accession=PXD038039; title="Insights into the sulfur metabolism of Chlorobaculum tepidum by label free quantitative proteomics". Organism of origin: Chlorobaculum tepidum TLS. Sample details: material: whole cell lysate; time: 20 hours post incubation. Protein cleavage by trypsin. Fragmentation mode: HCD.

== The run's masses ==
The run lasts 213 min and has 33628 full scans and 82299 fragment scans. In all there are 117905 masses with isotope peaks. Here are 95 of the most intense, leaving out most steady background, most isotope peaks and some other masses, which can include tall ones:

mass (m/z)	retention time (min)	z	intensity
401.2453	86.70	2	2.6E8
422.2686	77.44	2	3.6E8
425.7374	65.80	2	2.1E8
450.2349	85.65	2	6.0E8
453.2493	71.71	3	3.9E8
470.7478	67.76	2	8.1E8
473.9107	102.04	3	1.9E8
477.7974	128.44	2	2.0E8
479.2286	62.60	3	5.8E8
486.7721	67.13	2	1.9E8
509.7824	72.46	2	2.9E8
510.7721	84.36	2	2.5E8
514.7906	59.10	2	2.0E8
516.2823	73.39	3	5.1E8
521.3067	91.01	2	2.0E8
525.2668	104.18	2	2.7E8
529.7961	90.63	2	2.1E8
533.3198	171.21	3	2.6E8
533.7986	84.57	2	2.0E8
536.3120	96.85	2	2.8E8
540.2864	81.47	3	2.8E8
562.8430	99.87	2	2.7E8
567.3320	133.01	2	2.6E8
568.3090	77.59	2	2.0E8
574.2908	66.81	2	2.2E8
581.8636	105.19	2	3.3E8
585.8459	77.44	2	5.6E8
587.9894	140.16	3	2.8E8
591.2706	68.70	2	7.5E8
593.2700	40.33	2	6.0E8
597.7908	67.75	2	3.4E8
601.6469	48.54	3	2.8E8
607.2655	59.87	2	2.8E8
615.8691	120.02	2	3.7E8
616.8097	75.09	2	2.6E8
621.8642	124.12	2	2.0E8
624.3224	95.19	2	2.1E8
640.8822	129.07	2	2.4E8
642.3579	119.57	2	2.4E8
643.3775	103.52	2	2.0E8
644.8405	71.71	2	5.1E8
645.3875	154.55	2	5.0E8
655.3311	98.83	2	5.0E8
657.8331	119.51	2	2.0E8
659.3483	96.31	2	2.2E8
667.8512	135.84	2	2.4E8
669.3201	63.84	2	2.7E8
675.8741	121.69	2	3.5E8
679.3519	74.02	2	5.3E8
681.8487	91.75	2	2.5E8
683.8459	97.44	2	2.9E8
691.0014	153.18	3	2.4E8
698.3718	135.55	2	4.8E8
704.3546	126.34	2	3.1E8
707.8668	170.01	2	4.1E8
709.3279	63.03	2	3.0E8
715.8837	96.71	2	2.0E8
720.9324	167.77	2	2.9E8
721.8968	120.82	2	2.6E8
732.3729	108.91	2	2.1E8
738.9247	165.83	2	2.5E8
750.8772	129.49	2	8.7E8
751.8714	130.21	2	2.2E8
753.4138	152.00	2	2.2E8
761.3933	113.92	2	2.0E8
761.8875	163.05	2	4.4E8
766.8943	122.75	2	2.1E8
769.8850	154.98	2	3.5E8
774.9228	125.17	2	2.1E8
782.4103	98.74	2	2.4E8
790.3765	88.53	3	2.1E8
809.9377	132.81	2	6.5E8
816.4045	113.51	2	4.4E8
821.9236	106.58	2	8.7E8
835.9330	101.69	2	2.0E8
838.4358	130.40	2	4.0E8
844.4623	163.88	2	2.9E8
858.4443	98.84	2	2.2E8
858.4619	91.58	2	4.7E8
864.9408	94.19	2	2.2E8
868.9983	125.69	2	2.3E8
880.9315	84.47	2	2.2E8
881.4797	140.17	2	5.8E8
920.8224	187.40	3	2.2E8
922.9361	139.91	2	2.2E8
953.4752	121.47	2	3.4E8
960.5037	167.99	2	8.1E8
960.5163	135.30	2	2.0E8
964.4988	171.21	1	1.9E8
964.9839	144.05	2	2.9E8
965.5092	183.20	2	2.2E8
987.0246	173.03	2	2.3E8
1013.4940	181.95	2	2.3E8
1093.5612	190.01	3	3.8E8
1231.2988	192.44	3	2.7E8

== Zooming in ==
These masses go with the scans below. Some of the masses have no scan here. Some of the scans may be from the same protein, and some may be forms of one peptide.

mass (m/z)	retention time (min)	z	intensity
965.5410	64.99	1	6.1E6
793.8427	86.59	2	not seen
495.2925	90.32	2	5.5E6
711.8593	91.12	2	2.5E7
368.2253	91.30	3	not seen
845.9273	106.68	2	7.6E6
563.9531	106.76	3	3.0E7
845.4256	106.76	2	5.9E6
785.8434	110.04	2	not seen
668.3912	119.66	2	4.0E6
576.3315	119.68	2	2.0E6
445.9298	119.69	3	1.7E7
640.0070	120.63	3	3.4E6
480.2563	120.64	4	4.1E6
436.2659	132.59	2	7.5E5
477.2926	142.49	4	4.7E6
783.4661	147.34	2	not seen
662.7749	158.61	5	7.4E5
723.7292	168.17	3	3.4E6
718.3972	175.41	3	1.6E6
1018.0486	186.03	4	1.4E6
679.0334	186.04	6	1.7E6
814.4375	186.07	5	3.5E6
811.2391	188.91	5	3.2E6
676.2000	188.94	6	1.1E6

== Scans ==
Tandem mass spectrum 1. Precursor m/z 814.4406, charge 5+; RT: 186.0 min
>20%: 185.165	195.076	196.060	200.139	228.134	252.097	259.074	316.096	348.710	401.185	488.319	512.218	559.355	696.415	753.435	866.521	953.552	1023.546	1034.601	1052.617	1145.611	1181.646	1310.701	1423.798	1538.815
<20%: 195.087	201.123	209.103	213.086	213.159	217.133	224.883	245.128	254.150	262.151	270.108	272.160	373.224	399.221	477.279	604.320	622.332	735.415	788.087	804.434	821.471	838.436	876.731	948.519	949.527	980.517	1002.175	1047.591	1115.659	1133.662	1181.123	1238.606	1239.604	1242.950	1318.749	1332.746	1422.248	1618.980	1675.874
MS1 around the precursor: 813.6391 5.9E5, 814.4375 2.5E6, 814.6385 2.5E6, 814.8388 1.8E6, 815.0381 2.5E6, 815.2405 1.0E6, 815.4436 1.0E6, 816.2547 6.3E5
Fragment annotation:
* 262.151 = y2
* 488.319 = y4
* 559.355 = y5
* 696.415 = y6
* 348.710 = y6^2
* 753.435 = y7
* 866.521 = y8
* 953.552 = y9
* 477.279 = y9^2
* 1052.617 = y10
* 1181.646 = y11
* 1310.701 = y12
* 1423.798 = y13
* 1538.815 = y14
* 1675.874 = y15
* 838.436 = y15^2
* 1023.546 = y18^2
* 1145.611 = y20^2
* 1181.123 = y21^2
* 245.128 = y2-NH3
* 735.415 = y7-H2O
* 1034.601 = y10-H2O
* 213.086 = b2-CH4SO
* 259.074 = b2-H2O
* 270.108 = b3-CH4SO
* 316.096 = b3-H2O
* 185.165 = int VL-CO
* 195.087 = int GH
* 200.139 = int LN-CO
* 201.123 = int TV
* 209.103 = int HA
* 213.159 = int VL
* 228.134 = int LN
* 254.150 = int GLT-H2O
* 272.160 = int GLT
* 373.224 = int PFK
Best candidate: EM[Oxidation]GLTVVAGHGLSVLNIAPFKELHDIEEVSIGHAIISR [90%]
From: Pyridoxine 5'-phosphate synthase (pdxJ, Q8KFJ5)

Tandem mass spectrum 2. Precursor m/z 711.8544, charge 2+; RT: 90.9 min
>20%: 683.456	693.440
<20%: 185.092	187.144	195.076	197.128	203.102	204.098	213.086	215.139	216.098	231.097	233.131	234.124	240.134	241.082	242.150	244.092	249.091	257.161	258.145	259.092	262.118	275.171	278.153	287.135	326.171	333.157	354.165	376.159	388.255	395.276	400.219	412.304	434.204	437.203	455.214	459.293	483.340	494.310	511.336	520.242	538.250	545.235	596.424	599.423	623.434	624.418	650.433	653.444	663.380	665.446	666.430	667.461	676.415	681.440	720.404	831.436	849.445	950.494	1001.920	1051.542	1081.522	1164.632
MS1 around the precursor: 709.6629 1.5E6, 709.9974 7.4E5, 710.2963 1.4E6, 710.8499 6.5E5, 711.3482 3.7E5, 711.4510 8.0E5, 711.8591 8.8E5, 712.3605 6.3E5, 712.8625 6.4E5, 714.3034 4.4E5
Fragment annotation:
* 275.171 = y2
* 388.255 = y3
* 459.293 = y4
* 663.380 = y6
* 720.404 = y7
* 849.445 = y8
* 950.494 = y9
* 1051.542 = y10
* 1164.632 = y11
* 259.092 = b2
* 257.161 = y2-H2O
* 258.145 = y2-NH3
* 831.436 = y8-H2O
* 241.082 = b2-H2O
* 354.165 = b3-H2O
* 455.214 = b4-H2O
* 231.097 = a2
* 244.092 = int EGG
* 262.118 = int GGF
* 333.157 = int GGFA
Best candidate: EELTTEGGFAIQK [90%]
From: Pyridoxine 5'-phosphate synthase (pdxJ, Q8KFJ5)

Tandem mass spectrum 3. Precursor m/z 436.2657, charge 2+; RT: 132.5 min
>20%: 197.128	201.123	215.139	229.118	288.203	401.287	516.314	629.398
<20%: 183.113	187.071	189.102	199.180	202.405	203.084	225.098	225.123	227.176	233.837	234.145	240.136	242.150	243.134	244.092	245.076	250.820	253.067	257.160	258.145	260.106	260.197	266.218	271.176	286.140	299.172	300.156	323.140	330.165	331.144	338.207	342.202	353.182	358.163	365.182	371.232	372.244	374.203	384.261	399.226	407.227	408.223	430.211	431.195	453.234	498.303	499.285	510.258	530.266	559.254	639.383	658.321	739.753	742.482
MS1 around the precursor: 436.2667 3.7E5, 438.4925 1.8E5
Fragment annotation:
* 288.203 = y2
* 401.287 = y3
* 516.314 = y4
* 629.398 = y5
* 742.482 = y6
* 243.134 = b2
* 271.176 = y2-NH3
* 384.261 = y3-NH3
* 498.303 = y4-H2O
* 499.285 = y4-NH3
* 225.123 = b2-H2O
* 338.207 = b3-H2O
* 453.234 = b4-H2O
* 215.139 = a2
* 199.180 = int IL-CO
* 201.123 = int LD-CO
* 227.176 = int IL
* 229.118 = int LD
* 342.202 = int ILD
Best candidate: EILDLIR [95%]
From: Pyridoxine 5'-phosphate synthase (pdxJ, Q8KFJ5)

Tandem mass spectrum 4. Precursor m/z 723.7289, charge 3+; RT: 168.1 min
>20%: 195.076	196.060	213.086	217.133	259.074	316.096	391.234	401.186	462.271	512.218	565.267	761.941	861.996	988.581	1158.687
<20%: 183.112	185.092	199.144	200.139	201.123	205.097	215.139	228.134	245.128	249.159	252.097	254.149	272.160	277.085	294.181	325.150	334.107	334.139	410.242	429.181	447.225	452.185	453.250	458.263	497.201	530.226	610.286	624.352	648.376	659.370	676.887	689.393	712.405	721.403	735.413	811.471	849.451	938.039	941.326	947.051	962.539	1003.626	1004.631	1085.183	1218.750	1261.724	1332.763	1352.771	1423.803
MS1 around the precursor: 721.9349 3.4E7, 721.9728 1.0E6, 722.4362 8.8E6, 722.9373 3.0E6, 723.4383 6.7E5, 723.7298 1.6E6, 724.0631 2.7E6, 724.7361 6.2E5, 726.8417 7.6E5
Fragment annotation:
* 294.181 = y2
* 391.234 = y3
* 462.271 = y4
* 689.393 = y6
* 988.581 = y9
* 1158.687 = y11
* 648.376 = y12^2
* 1352.771 = y13
* 676.887 = y13^2
* 1423.803 = y14
* 712.405 = y14^2
* 761.941 = y15^2
* 811.471 = y16^2
* 861.996 = y17^2
* 947.051 = y19^2
* 277.085 = b2
* 334.107 = b3
* 938.039 = y19-H2O^2
* 213.086 = b2-CH4SO
* 259.074 = b2-H2O
* 316.096 = b3-H2O
* 429.181 = b4-H2O
* 530.226 = b5-H2O
* 183.112 = int TV-H2O
* 199.144 = int VV
* 200.139 = int LN-CO
* 201.123 = int TV
* 215.139 = int LT
* 217.133 = int PF-CO
* 228.134 = int LN
* 245.128 = int PF
* 254.149 = int GLT-H2O
* 272.160 = int GLT
Best candidate: EM[Oxidation]GLTVVAGHGLSVLNIAPFK [99%]
From: Pyridoxine 5'-phosphate synthase (pdxJ, Q8KFJ5)

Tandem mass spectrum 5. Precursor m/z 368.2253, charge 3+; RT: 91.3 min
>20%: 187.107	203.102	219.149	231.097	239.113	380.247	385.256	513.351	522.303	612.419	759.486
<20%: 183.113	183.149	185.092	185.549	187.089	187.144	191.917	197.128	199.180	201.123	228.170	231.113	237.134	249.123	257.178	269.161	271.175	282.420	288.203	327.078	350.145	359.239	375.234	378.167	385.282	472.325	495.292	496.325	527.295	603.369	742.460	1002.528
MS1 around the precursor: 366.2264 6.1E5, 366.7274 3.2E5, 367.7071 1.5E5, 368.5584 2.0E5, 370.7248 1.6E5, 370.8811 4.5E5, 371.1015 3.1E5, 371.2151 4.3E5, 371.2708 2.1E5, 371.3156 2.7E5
Fragment annotation:
* 288.203 = y2
* 385.256 = y3
* 513.351 = y4
* 257.178 = y4^2
* 612.419 = y5
* 759.486 = y6
* 380.247 = y6^2
* 495.292 = y8^2
* 271.175 = y2-NH3
* 496.325 = y4-NH3
* 742.460 = y6-NH3
* 197.128 = b2-H2O
* 187.144 = a2
* 203.102 = int TE-CO
* 228.170 = int VK
* 231.097 = int TE
* 378.167 = int TEF
Best candidate: LTEFVKPLR [99%]
From: Pyridoxine 5'-phosphate synthase (pdxJ, Q8KFJ5)

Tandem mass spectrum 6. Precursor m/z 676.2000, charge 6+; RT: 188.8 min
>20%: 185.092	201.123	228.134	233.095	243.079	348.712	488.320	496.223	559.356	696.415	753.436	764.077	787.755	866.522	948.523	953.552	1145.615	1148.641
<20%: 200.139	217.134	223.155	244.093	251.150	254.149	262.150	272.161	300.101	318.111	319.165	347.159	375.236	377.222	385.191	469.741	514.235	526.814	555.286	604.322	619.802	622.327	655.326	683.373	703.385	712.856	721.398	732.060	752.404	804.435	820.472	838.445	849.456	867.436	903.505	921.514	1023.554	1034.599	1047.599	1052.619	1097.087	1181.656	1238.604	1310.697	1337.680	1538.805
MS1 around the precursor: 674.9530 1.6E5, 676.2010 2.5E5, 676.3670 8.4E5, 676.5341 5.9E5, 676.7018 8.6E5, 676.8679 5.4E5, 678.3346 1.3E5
Against scan 1, this peptide measures about 16.01 Da lighter. The peaks in common include scan 1's y9, y10, y11, y12, y14, y15^2, y18^2 and y20^2.
Fragment annotation:
* 262.150 = y2
* 375.236 = y3
* 488.320 = y4
* 559.356 = y5
* 696.415 = y6
* 348.712 = y6^2
* 753.436 = y7
* 377.222 = y7^2
* 866.522 = y8
* 953.552 = y9
* 1052.619 = y10
* 526.814 = y10^2
* 1181.656 = y11
* 1310.697 = y12
* 1538.805 = y14
* 838.445 = y15^2
* 1023.554 = y18^2
* 1097.087 = y19^2
* 1145.615 = y20^2
* 764.077 = y20^3
* 787.755 = y21^3
* 318.111 = b3
* 243.079 = b2-H2O
* 300.101 = b3-H2O
* 514.235 = b5-H2O
* 233.095 = a2
* 200.139 = int LN-CO
* 201.123 = int TV
* 223.155 = int LH-CO
* 228.134 = int LN
* 251.150 = int LH
* 254.149 = int GLT-H2O
* 272.161 = int GLT
* 752.404 = int PFKELH
Best candidate: EMGLTVVAGHGLSVLNIAPFKELHDIEEVSIGHAIISR [90%]
From: Pyridoxine 5'-phosphate synthase (pdxJ, Q8KFJ5)

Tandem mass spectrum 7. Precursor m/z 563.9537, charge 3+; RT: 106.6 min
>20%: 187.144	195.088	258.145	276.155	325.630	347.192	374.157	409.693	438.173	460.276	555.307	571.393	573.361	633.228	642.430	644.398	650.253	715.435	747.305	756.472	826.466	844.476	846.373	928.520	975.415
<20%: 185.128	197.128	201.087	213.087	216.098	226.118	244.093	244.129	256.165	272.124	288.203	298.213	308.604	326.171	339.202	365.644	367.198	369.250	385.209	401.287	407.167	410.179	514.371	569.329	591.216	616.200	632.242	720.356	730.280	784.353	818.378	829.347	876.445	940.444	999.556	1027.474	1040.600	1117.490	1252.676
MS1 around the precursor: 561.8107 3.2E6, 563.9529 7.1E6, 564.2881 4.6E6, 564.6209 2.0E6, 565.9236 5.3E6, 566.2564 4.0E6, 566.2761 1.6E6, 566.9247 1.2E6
Fragment annotation:
* 276.155 = y2
* 347.192 = y3
* 460.276 = y4
* 573.361 = y5
* 644.398 = y6
* 715.435 = y7
* 844.476 = y8
* 1040.600 = y10
* 1252.676 = y12
* 244.093 = b2
* 438.173 = b4
* 650.253 = b6
* 325.630 = b6^2
* 747.305 = b7
* 374.157 = b7^2
* 846.373 = b8
* 975.415 = b9
* 1117.490 = b11
* 258.145 = y2-H2O
* 826.466 = y8-H2O
* 632.242 = b6-H2O
* 633.228 = b6-NH3
* 730.280 = b7-NH3
* 365.644 = b7-NH3^2
* 829.347 = b8-NH3
* 216.098 = a2
* 410.179 = a4
* 818.378 = a8
* 185.128 = int AL
* 195.088 = int GH
* 197.128 = int PV
* 201.087 = int EA
* 213.087 = int PD
* 256.165 = int AAL
* 272.124 = int EAA
* 298.213 = int ALL
* 326.171 = int PVE
* 369.250 = int AALL
* 385.209 = int EAAL
* 407.167 = int GHPD
Best candidate: NEGHPDPVEAALLAEK [99%]
From: Pyridoxine 5'-phosphate synthase (pdxJ, Q8KFJ5)
Apparently also in the isolation window: VSGVLDDFM[Oxidation]K (2+, m/z 563.78): b3 244.129, y6 784.353, y8 940.444, y9 1027.474

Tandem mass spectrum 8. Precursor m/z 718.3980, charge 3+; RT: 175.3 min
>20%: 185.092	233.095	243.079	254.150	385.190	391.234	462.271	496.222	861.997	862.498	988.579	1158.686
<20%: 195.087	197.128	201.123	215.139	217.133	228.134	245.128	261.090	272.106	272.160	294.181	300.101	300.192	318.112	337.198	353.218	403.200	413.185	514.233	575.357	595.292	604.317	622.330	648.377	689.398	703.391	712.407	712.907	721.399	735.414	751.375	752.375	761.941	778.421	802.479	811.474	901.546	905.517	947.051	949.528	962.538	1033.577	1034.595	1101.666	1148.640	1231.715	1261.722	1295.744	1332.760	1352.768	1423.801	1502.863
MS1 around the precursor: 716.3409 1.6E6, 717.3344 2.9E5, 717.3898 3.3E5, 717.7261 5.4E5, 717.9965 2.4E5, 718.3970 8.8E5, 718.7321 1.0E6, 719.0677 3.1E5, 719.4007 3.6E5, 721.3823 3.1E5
Relative to scan 4, the neutral mass is about 15.99 Da lighter. The peaks in common include that scan's y12^2, y13, y14, y14^2, y15^2, y16^2, y17^2 and y19^2. Moved by the same mass: scan 4's b2 to 261.090, b3 to 318.112.
Fragment annotation:
* 294.181 = y2
* 391.234 = y3
* 462.271 = y4
* 575.357 = y5
* 689.398 = y6
* 802.479 = y7
* 901.546 = y8
* 988.579 = y9
* 1101.666 = y10
* 1158.686 = y11
* 1295.744 = y12
* 648.377 = y12^2
* 1352.768 = y13
* 1423.801 = y14
* 712.407 = y14^2
* 761.941 = y15^2
* 811.474 = y16^2
* 861.997 = y17^2
* 947.051 = y19^2
* 261.090 = b2
* 318.112 = b3
* 243.079 = b2-H2O
* 300.101 = b3-H2O
* 413.185 = b4-H2O
* 514.233 = b5-H2O
* 233.095 = a2
* 195.087 = int GH
* 197.128 = int LT-H2O
* 201.123 = int TV
* 215.139 = int LT
* 217.133 = int PF-CO
* 228.134 = int LN
* 245.128 = int PF
* 254.150 = int GLT-H2O
* 272.160 = int GLT
* 300.192 = int TVV
* 403.200 = int MGLT
* 712.907 = y14^2 M+1
* 862.498 = y17^2 M+1
Best candidate: EMGLTVVAGHGLSVLNIAPFK [99%]
From: Pyridoxine 5'-phosphate synthase (pdxJ, Q8KFJ5)

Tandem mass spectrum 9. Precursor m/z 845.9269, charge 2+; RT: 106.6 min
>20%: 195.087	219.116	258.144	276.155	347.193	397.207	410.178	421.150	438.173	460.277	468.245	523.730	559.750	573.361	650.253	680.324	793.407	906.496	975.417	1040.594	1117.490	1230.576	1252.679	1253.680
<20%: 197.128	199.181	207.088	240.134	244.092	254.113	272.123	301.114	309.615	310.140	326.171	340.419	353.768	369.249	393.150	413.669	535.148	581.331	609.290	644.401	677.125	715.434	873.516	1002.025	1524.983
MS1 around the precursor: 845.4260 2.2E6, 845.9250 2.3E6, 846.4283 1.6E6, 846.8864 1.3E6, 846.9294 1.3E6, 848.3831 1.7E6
Fragment annotation:
* 276.155 = y2
* 347.193 = y3
* 460.277 = y4
* 573.361 = y5
* 644.401 = y6
* 715.434 = y7
* 1040.594 = y10
* 1252.679 = y12
* 244.092 = b2
* 301.114 = b3
* 438.173 = b4
* 650.253 = b6
* 975.417 = b9
* 523.730 = b10^2
* 1117.490 = b11
* 1230.576 = b12
* 258.144 = y2-H2O
* 421.150 = b4-NH3
* 410.178 = a4
* 195.087 = int GH
* 197.128 = int PV
* 254.113 = int EAA-H2O
* 272.123 = int EAA
* 310.140 = int PDP
* 326.171 = int PVE
* 369.249 = int AALL
* 397.207 = int PVEA
* 468.245 = int PVEAA
* 581.331 = int PVEAAL
* 609.290 = int PDPVEA
* 1253.680 = y12 M+1
Best candidate: NEGHPDPVEAALLAEK at M+1 [99%]
From: Pyridoxine 5'-phosphate synthase (pdxJ, Q8KFJ5)

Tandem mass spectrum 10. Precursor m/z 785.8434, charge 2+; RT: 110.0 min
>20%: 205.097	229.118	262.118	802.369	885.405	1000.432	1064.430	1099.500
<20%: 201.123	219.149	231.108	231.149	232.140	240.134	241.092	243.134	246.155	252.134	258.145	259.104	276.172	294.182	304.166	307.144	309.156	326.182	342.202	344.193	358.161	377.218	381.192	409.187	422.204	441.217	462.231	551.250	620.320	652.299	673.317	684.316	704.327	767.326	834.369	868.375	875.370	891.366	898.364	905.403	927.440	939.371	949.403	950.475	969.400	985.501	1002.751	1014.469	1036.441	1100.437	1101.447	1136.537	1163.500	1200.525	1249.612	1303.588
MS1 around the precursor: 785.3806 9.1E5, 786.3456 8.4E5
Fragment annotation:
* 422.204 = y3
* 551.250 = y4
* 767.326 = y6
* 898.364 = y7
* 969.400 = y8
* 1100.437 = y9
* 229.118 = b2
* 342.202 = b3
* 673.317 = b6
* 905.403 = b8
* 258.145 = y2-NH3
* 834.369 = y7-CH4SO
* 1036.441 = y9-CH4SO
* 201.123 = a2
Best candidate: LDLEMAMTDEM[Oxidation]QK [99%]
From: Pyridoxine 5'-phosphate synthase (pdxJ, Q8KFJ5)
Apparently also in the isolation window: GFGFVDM[Oxidation]PNESEAR (2+, m/z 786.34): b2 205.097, y2 246.155, b3 262.118, b4 409.187, y4 462.231, y7 802.369, y8 949.403, y9 1064.430, y10 1163.500

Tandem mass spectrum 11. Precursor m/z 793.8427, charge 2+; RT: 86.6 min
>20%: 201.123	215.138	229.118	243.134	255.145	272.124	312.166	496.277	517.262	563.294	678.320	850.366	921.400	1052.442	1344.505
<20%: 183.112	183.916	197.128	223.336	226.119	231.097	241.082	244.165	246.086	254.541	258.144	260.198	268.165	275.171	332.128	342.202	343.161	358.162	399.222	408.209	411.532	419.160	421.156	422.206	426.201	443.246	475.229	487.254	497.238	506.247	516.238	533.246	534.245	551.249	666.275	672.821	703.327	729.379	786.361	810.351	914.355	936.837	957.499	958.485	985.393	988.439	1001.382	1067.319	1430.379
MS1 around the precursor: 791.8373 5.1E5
Compared with scan 10, the neutral mass is about 16.00 Da heavier. Shared peaks include that scan's b2, b3, y3 and y4. Shifted by that mass: that scan's b8 to 921.400, y7 to 914.355, y8 to 985.393.
Fragment annotation:
* 275.171 = y2
* 422.206 = y3
* 551.249 = y4
* 666.275 = y5
* 914.355 = y7
* 985.393 = y8
* 229.118 = b2
* 342.202 = b3
* 921.400 = b8
* 258.144 = y2-NH3
* 703.327 = y6-CH4SO
* 1052.442 = y9-CH4SO
* 201.123 = a2
* 332.128 = int EMA
* 358.162 = int DLE
Best candidate: LDLEMAM[Oxidation]TDEM[Oxidation]QK [99%]
From: Pyridoxine 5'-phosphate synthase (pdxJ, Q8KFJ5)

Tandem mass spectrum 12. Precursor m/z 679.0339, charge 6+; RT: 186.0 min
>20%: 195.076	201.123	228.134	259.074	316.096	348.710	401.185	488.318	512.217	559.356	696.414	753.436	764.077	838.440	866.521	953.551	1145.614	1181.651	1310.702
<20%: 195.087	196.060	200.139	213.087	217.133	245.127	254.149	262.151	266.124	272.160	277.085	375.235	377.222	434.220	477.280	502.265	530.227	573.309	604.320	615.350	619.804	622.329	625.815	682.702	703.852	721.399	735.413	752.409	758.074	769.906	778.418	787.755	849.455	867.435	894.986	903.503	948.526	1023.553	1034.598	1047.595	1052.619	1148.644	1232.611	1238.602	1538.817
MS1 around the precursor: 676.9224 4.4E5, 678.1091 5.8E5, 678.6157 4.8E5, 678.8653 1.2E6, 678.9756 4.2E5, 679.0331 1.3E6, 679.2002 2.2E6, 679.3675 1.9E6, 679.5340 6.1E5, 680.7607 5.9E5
Fragment annotation:
* 262.151 = y2
* 375.235 = y3
* 488.318 = y4
* 559.356 = y5
* 696.414 = y6
* 348.710 = y6^2
* 753.436 = y7
* 377.222 = y7^2
* 866.521 = y8
* 953.551 = y9
* 477.280 = y9^2
* 1052.619 = y10
* 1310.702 = y12
* 1538.817 = y14
* 769.906 = y14^2
* 838.440 = y15^2
* 894.986 = y16^2
* 1023.553 = y18^2
* 682.702 = y18^3
* 1145.614 = y20^2
* 764.077 = y20^3
* 787.755 = y21^3
* 277.085 = b2
* 245.127 = y2-NH3
* 213.087 = b2-CH4SO
* 259.074 = b2-H2O
* 316.096 = b3-H2O
* 530.227 = b5-H2O
* 625.815 = b13-H2O^2
* 195.087 = int GH
* 200.139 = int LN-CO
* 201.123 = int TV
* 228.134 = int LN
* 254.149 = int GLT-H2O
* 266.124 = int AGH
* 272.160 = int GLT
* 502.265 = int PFKE
* 615.350 = int PFKEL
* 752.409 = int PFKELH
Best candidate: EM[Oxidation]GLTVVAGHGLSVLNIAPFKELHDIEEVSIGHAIISR at M+1 [85%]; or other [15%]
From: Pyridoxine 5'-phosphate synthase (pdxJ, Q8KFJ5)

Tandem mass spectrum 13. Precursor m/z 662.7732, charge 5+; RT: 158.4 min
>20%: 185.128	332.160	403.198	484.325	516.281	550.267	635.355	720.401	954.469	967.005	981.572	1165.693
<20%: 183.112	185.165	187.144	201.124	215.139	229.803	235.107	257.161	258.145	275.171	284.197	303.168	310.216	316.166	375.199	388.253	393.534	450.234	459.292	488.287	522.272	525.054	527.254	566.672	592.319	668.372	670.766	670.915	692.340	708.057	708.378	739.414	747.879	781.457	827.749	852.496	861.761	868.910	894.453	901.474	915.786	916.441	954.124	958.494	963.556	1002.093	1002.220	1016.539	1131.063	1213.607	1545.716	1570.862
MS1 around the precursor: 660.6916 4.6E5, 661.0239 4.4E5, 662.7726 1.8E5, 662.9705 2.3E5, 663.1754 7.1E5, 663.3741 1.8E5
Compared with scan 2, the neutral mass is about 1887.14 Da heavier. Recurring here: that scan's y2, y3, y4 and y7.
Fragment annotation:
* 275.171 = y2
* 388.253 = y3
* 459.292 = y4
* 720.401 = y7
* 967.005 = y17^2
* 1016.539 = y18^2
* 185.128 = b2
* 852.496 = b8
* 1165.693 = b11
* 257.161 = y2-H2O
* 258.145 = y2-NH3
* 958.494 = y17-NH3^2
Best candidate: IALSVRPDLVTLVPEKREELTTEGGFAIQK [90%]
From: Pyridoxine 5'-phosphate synthase (pdxJ, Q8KFJ5)

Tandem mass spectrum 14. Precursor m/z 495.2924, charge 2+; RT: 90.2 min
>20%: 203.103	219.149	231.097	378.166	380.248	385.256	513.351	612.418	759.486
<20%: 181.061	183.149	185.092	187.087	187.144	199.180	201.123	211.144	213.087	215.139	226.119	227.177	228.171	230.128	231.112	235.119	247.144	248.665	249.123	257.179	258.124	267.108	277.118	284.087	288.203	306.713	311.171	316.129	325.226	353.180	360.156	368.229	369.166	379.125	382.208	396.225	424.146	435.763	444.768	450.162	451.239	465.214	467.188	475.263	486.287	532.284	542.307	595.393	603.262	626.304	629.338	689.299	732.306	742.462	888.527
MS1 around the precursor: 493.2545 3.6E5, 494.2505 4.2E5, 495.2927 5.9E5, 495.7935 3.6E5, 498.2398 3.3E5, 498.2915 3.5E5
Relative to scan 5, the neutral mass is about 113.08 Da lighter. Recurring here: scan 5's y2, y3, y4, y4^2, y5, y6 and y6^2.
Fragment annotation:
* 288.203 = y2
* 385.256 = y3
* 513.351 = y4
* 257.179 = y4^2
* 612.418 = y5
* 306.713 = y5^2
* 759.486 = y6
* 380.248 = y6^2
* 888.527 = y7
* 444.768 = y7^2
* 231.097 = b2
* 378.166 = b3
* 368.229 = y3-NH3
* 248.665 = y4-NH3^2
* 595.393 = y5-NH3
* 742.462 = y6-NH3
* 435.763 = y7-H2O^2
* 213.087 = b2-H2O
* 360.156 = b3-H2O
* 203.103 = a2
* 486.287 = parent-H2O^2
* 183.149 = int PL-CO
* 211.144 = int PL
* 219.149 = int FV-CO
* 228.171 = int VK
* 247.144 = int FV
* 249.123 = int EF-CO
* 277.118 = int EF
* 325.226 = int VKP
Best candidate: TEFVKPLR [99%]
From: Pyridoxine 5'-phosphate synthase (pdxJ, Q8KFJ5)

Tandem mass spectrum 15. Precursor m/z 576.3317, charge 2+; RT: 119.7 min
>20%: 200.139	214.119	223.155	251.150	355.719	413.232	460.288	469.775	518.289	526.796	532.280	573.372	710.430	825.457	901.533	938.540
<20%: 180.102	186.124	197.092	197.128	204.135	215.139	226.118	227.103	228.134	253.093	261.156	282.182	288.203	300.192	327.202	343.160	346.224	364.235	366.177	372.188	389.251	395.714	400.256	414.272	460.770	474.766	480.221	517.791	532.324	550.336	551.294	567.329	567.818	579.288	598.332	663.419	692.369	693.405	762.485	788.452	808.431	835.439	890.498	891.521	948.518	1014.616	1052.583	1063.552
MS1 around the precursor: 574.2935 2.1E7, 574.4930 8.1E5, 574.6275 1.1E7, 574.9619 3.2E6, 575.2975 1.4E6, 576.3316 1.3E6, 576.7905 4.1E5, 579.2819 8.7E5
Fragment annotation:
* 288.203 = y2
* 389.251 = y3
* 460.288 = y4
* 573.372 = y5
* 710.430 = y6
* 355.719 = y6^2
* 825.457 = y7
* 413.232 = y7^2
* 938.540 = y8
* 469.775 = y8^2
* 1052.583 = y9
* 526.796 = y9^2
* 214.119 = b2
* 327.202 = b3
* 579.288 = b5
* 692.369 = b6
* 693.405 = y6-NH3
* 808.431 = y7-NH3
* 460.770 = y8-H2O^2
* 517.791 = y9-H2O^2
* 197.092 = b2-NH3
* 186.124 = a2
* 551.294 = a5
* 567.329 = parent-H2O^2
* 567.818 = parent-NH3^2
* 197.128 = int TL-H2O
* 200.139 = int NI-CO
* 215.139 = int TL
* 223.155 = int HI-CO
* 228.134 = int NI
* 251.150 = int HI
* 253.093 = int DH
* 343.160 = int NID
* 366.177 = int IDH
* 480.221 = int NIDH
Best candidate: VNIDHIATLR [99%]
From: Pyridoxine 5'-phosphate synthase (pdxJ, Q8KFJ5)

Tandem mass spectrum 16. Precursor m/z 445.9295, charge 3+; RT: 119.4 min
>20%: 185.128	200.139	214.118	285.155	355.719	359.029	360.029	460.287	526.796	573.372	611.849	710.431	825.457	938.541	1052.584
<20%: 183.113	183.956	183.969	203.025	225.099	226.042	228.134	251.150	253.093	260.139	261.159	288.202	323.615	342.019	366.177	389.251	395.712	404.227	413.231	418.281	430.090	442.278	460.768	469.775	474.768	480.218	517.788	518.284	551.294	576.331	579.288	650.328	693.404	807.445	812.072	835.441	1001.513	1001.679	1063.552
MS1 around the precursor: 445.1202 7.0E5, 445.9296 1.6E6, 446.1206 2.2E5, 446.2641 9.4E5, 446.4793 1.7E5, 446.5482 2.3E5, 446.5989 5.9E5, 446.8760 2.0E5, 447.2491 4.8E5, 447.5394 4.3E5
Relative to scan 15, the neutral mass is about 184.12 Da heavier. The two peak together, so the shorter may have broken off the longer in the ion source. Shared peaks include that scan's y6, y6^2, y7, y7^2, y8, y8^2, y9 and y9^2.
Fragment annotation:
* 288.202 = y2
* 389.251 = y3
* 460.287 = y4
* 573.372 = y5
* 710.431 = y6
* 355.719 = y6^2
* 825.457 = y7
* 413.231 = y7^2
* 938.541 = y8
* 469.775 = y8^2
* 1052.584 = y9
* 526.796 = y9^2
* 576.331 = y10^2
* 611.849 = y11^2
* 185.128 = b2
* 442.278 = y4-H2O
* 693.404 = y6-NH3
* 807.445 = y7-H2O
* 404.227 = y7-H2O^2
* 460.768 = y8-H2O^2
* 517.788 = y9-H2O^2
* 518.284 = y9-NH3^2
* 200.139 = int NI-CO
* 214.118 = int VN
* 225.099 = int DH-CO
* 228.134 = int NI
* 251.150 = int HI
* 253.093 = int DH
* 285.155 = int AVN
* 366.177 = int IDH
* 480.218 = int NIDH
Best candidate: LAVNIDHIATLR [99%]
From: Pyridoxine 5'-phosphate synthase (pdxJ, Q8KFJ5)

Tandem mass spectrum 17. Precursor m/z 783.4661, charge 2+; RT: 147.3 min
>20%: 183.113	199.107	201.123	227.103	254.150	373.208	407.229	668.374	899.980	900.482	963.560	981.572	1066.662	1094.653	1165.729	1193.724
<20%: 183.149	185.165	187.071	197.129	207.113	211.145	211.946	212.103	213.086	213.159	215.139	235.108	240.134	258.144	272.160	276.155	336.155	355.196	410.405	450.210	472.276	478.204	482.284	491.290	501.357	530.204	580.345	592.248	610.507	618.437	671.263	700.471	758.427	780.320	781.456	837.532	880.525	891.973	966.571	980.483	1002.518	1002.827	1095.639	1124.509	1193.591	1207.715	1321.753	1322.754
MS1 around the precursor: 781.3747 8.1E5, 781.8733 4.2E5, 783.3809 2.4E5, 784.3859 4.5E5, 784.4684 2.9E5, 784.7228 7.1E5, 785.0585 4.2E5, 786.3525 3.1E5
Fragment annotation:
* 276.155 = y2
* 373.208 = y3
* 472.276 = y4
* 201.123 = b2
* 668.374 = b6
* 781.456 = b7
* 880.525 = b8
* 981.572 = b9
* 491.290 = b9^2
* 1094.653 = b10
* 1193.724 = b11
* 258.144 = y2-H2O
* 355.196 = y3-H2O
* 183.113 = b2-H2O
* 963.560 = b9-H2O
* 482.284 = b9-H2O^2
* 1066.662 = a10
* 1165.729 = a11
* 185.165 = int LV-CO
* 197.129 = int VP
* 199.107 = int PE-CO
* 213.086 = int PD
* 213.159 = int LV
* 215.139 = int TL
* 227.103 = int PE
Best candidate: LSVRPDLVTLVPEK [99%]
From: Pyridoxine 5'-phosphate synthase (pdxJ, Q8KFJ5)

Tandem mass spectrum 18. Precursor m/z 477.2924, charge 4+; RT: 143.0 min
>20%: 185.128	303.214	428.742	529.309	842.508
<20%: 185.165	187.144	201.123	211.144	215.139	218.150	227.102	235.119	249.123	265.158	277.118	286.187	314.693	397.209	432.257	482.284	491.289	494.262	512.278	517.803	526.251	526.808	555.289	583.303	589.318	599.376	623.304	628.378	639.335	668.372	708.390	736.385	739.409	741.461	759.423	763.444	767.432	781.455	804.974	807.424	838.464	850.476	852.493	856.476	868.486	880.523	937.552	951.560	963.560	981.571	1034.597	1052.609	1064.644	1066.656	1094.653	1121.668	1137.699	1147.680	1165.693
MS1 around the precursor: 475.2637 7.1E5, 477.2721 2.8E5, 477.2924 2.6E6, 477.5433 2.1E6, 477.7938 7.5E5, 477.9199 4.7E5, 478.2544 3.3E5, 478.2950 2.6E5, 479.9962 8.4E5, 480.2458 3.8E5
Compared with scan 13, this peptide measures about 1403.69 Da lighter. The peaks in common include that scan's b2, b8 and b11. Shifted by that mass, divided by the ion's charge: scan 13's y17^2 to 265.158 (y4^2 here), y18^2 to 314.693 (y5^2 here).
Fragment annotation:
* 303.214 = y2
* 432.257 = y3
* 529.309 = y4
* 265.158 = y4^2
* 628.378 = y5
* 314.693 = y5^2
* 741.461 = y6
* 842.508 = y7
* 804.974 = y14^2
* 185.128 = b2
* 852.493 = b8
* 1064.644 = b10
* 1165.693 = b11
* 286.187 = y2-NH3
* 512.278 = y4-NH3
* 1147.680 = b11-H2O
* 1137.699 = a11
* 187.144 = int TL-CO
* 201.123 = int LS
* 215.139 = int TL
* 227.102 = int PE
Best candidate: IALSVRPDLVTLVPEKR [99%]
From: Pyridoxine 5'-phosphate synthase (pdxJ, Q8KFJ5)

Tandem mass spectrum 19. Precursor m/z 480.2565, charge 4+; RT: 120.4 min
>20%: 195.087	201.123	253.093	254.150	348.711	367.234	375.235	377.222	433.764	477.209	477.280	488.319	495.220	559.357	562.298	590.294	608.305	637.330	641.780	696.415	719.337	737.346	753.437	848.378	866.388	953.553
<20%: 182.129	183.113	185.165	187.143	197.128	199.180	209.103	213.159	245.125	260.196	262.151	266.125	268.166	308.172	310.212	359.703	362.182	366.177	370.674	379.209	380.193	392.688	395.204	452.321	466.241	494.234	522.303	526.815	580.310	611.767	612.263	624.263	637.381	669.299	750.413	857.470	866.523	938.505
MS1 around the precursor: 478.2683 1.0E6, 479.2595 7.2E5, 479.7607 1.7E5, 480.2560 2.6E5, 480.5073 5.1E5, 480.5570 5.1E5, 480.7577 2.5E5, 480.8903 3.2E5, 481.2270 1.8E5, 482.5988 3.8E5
Relative to scan 6, this peptide measures about 2134.16 Da lighter. The peaks in common include that scan's y5, y6, y6^2, y7, y7^2, y8, y9 and y10^2.
Fragment annotation:
* 262.151 = y2
* 375.235 = y3
* 488.319 = y4
* 559.357 = y5
* 696.415 = y6
* 348.711 = y6^2
* 753.437 = y7
* 377.222 = y7^2
* 866.523 = y8
* 433.764 = y8^2
* 953.553 = y9
* 477.280 = y9^2
* 526.815 = y10^2
* 380.193 = b3
* 495.220 = b4
* 608.305 = b5
* 737.346 = b6
* 866.388 = b7
* 245.125 = y2-NH3
* 362.182 = b3-H2O
* 477.209 = b4-H2O
* 590.294 = b5-H2O
* 719.337 = b6-H2O
* 848.378 = b7-H2O
* 580.310 = a5
* 183.113 = int SI-H2O
* 195.087 = int GH
* 201.123 = int SI
* 209.103 = int HA
* 253.093 = int HD
* 266.125 = int GHA
* 308.172 = int IGH
* 366.177 = int LHD
* 379.209 = int IGHA
* 395.204 = int SIGH
Best candidate: ELHDIEEVSIGHAIISR [99%]
From: Pyridoxine 5'-phosphate synthase (pdxJ, Q8KFJ5)

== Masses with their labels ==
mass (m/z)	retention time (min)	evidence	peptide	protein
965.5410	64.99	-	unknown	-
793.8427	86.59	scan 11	LDLEMAM[Oxidation]TDEM[Oxidation]QK	pdxJ
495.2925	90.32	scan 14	TEFVKPLR	pdxJ
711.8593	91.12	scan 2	EELTTEGGFAIQK	pdxJ
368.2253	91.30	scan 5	LTEFVKPLR	pdxJ
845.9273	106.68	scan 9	NEGHPDPVEAALLAEK at M+1	pdxJ
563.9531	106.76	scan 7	NEGHPDPVEAALLAEK	pdxJ
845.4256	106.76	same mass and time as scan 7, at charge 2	NEGHPDPVEAALLAEK	pdxJ
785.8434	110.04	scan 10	LDLEMAMTDEM[Oxidation]QK	pdxJ
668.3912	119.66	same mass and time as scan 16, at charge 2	LAVNIDHIATLR	pdxJ
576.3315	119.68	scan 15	VNIDHIATLR	pdxJ
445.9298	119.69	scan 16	LAVNIDHIATLR	pdxJ
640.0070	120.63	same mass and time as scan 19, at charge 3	ELHDIEEVSIGHAIISR	pdxJ
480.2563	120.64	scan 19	ELHDIEEVSIGHAIISR	pdxJ
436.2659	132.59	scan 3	EILDLIR	pdxJ
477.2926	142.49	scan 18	IALSVRPDLVTLVPEKR	pdxJ
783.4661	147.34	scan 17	LSVRPDLVTLVPEK	pdxJ
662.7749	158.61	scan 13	IALSVRPDLVTLVPEKREELTTEGGFAIQK	pdxJ
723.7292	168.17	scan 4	EM[Oxidation]GLTVVAGHGLSVLNIAPFK	pdxJ
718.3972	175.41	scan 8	EMGLTVVAGHGLSVLNIAPFK	pdxJ
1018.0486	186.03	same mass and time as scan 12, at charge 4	EM[Oxidation]GLTVVAGHGLSVLNIAPFKELHDIEEVSIGHAIISR at M+1	pdxJ
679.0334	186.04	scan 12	EM[Oxidation]GLTVVAGHGLSVLNIAPFKELHDIEEVSIGHAIISR at M+1	pdxJ
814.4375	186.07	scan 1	EM[Oxidation]GLTVVAGHGLSVLNIAPFKELHDIEEVSIGHAIISR	pdxJ
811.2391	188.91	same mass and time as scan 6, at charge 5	EMGLTVVAGHGLSVLNIAPFKELHDIEEVSIGHAIISR	pdxJ
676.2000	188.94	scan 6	EMGLTVVAGHGLSVLNIAPFKELHDIEEVSIGHAIISR	pdxJ

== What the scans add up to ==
- Scans 1, 2, 3, 4, 5, 6, 7, 8, 9, 10, 11, 12, 13, 14, 15, 16, 17, 18 and 19: 14 peptides of Pyridoxine 5'-phosphate synthase (pdxJ, Q8KFJ5). These scans cover residues 3-14, 18-33, 66-108, 113-121, 181-218 and 230-236 of its 237 residues.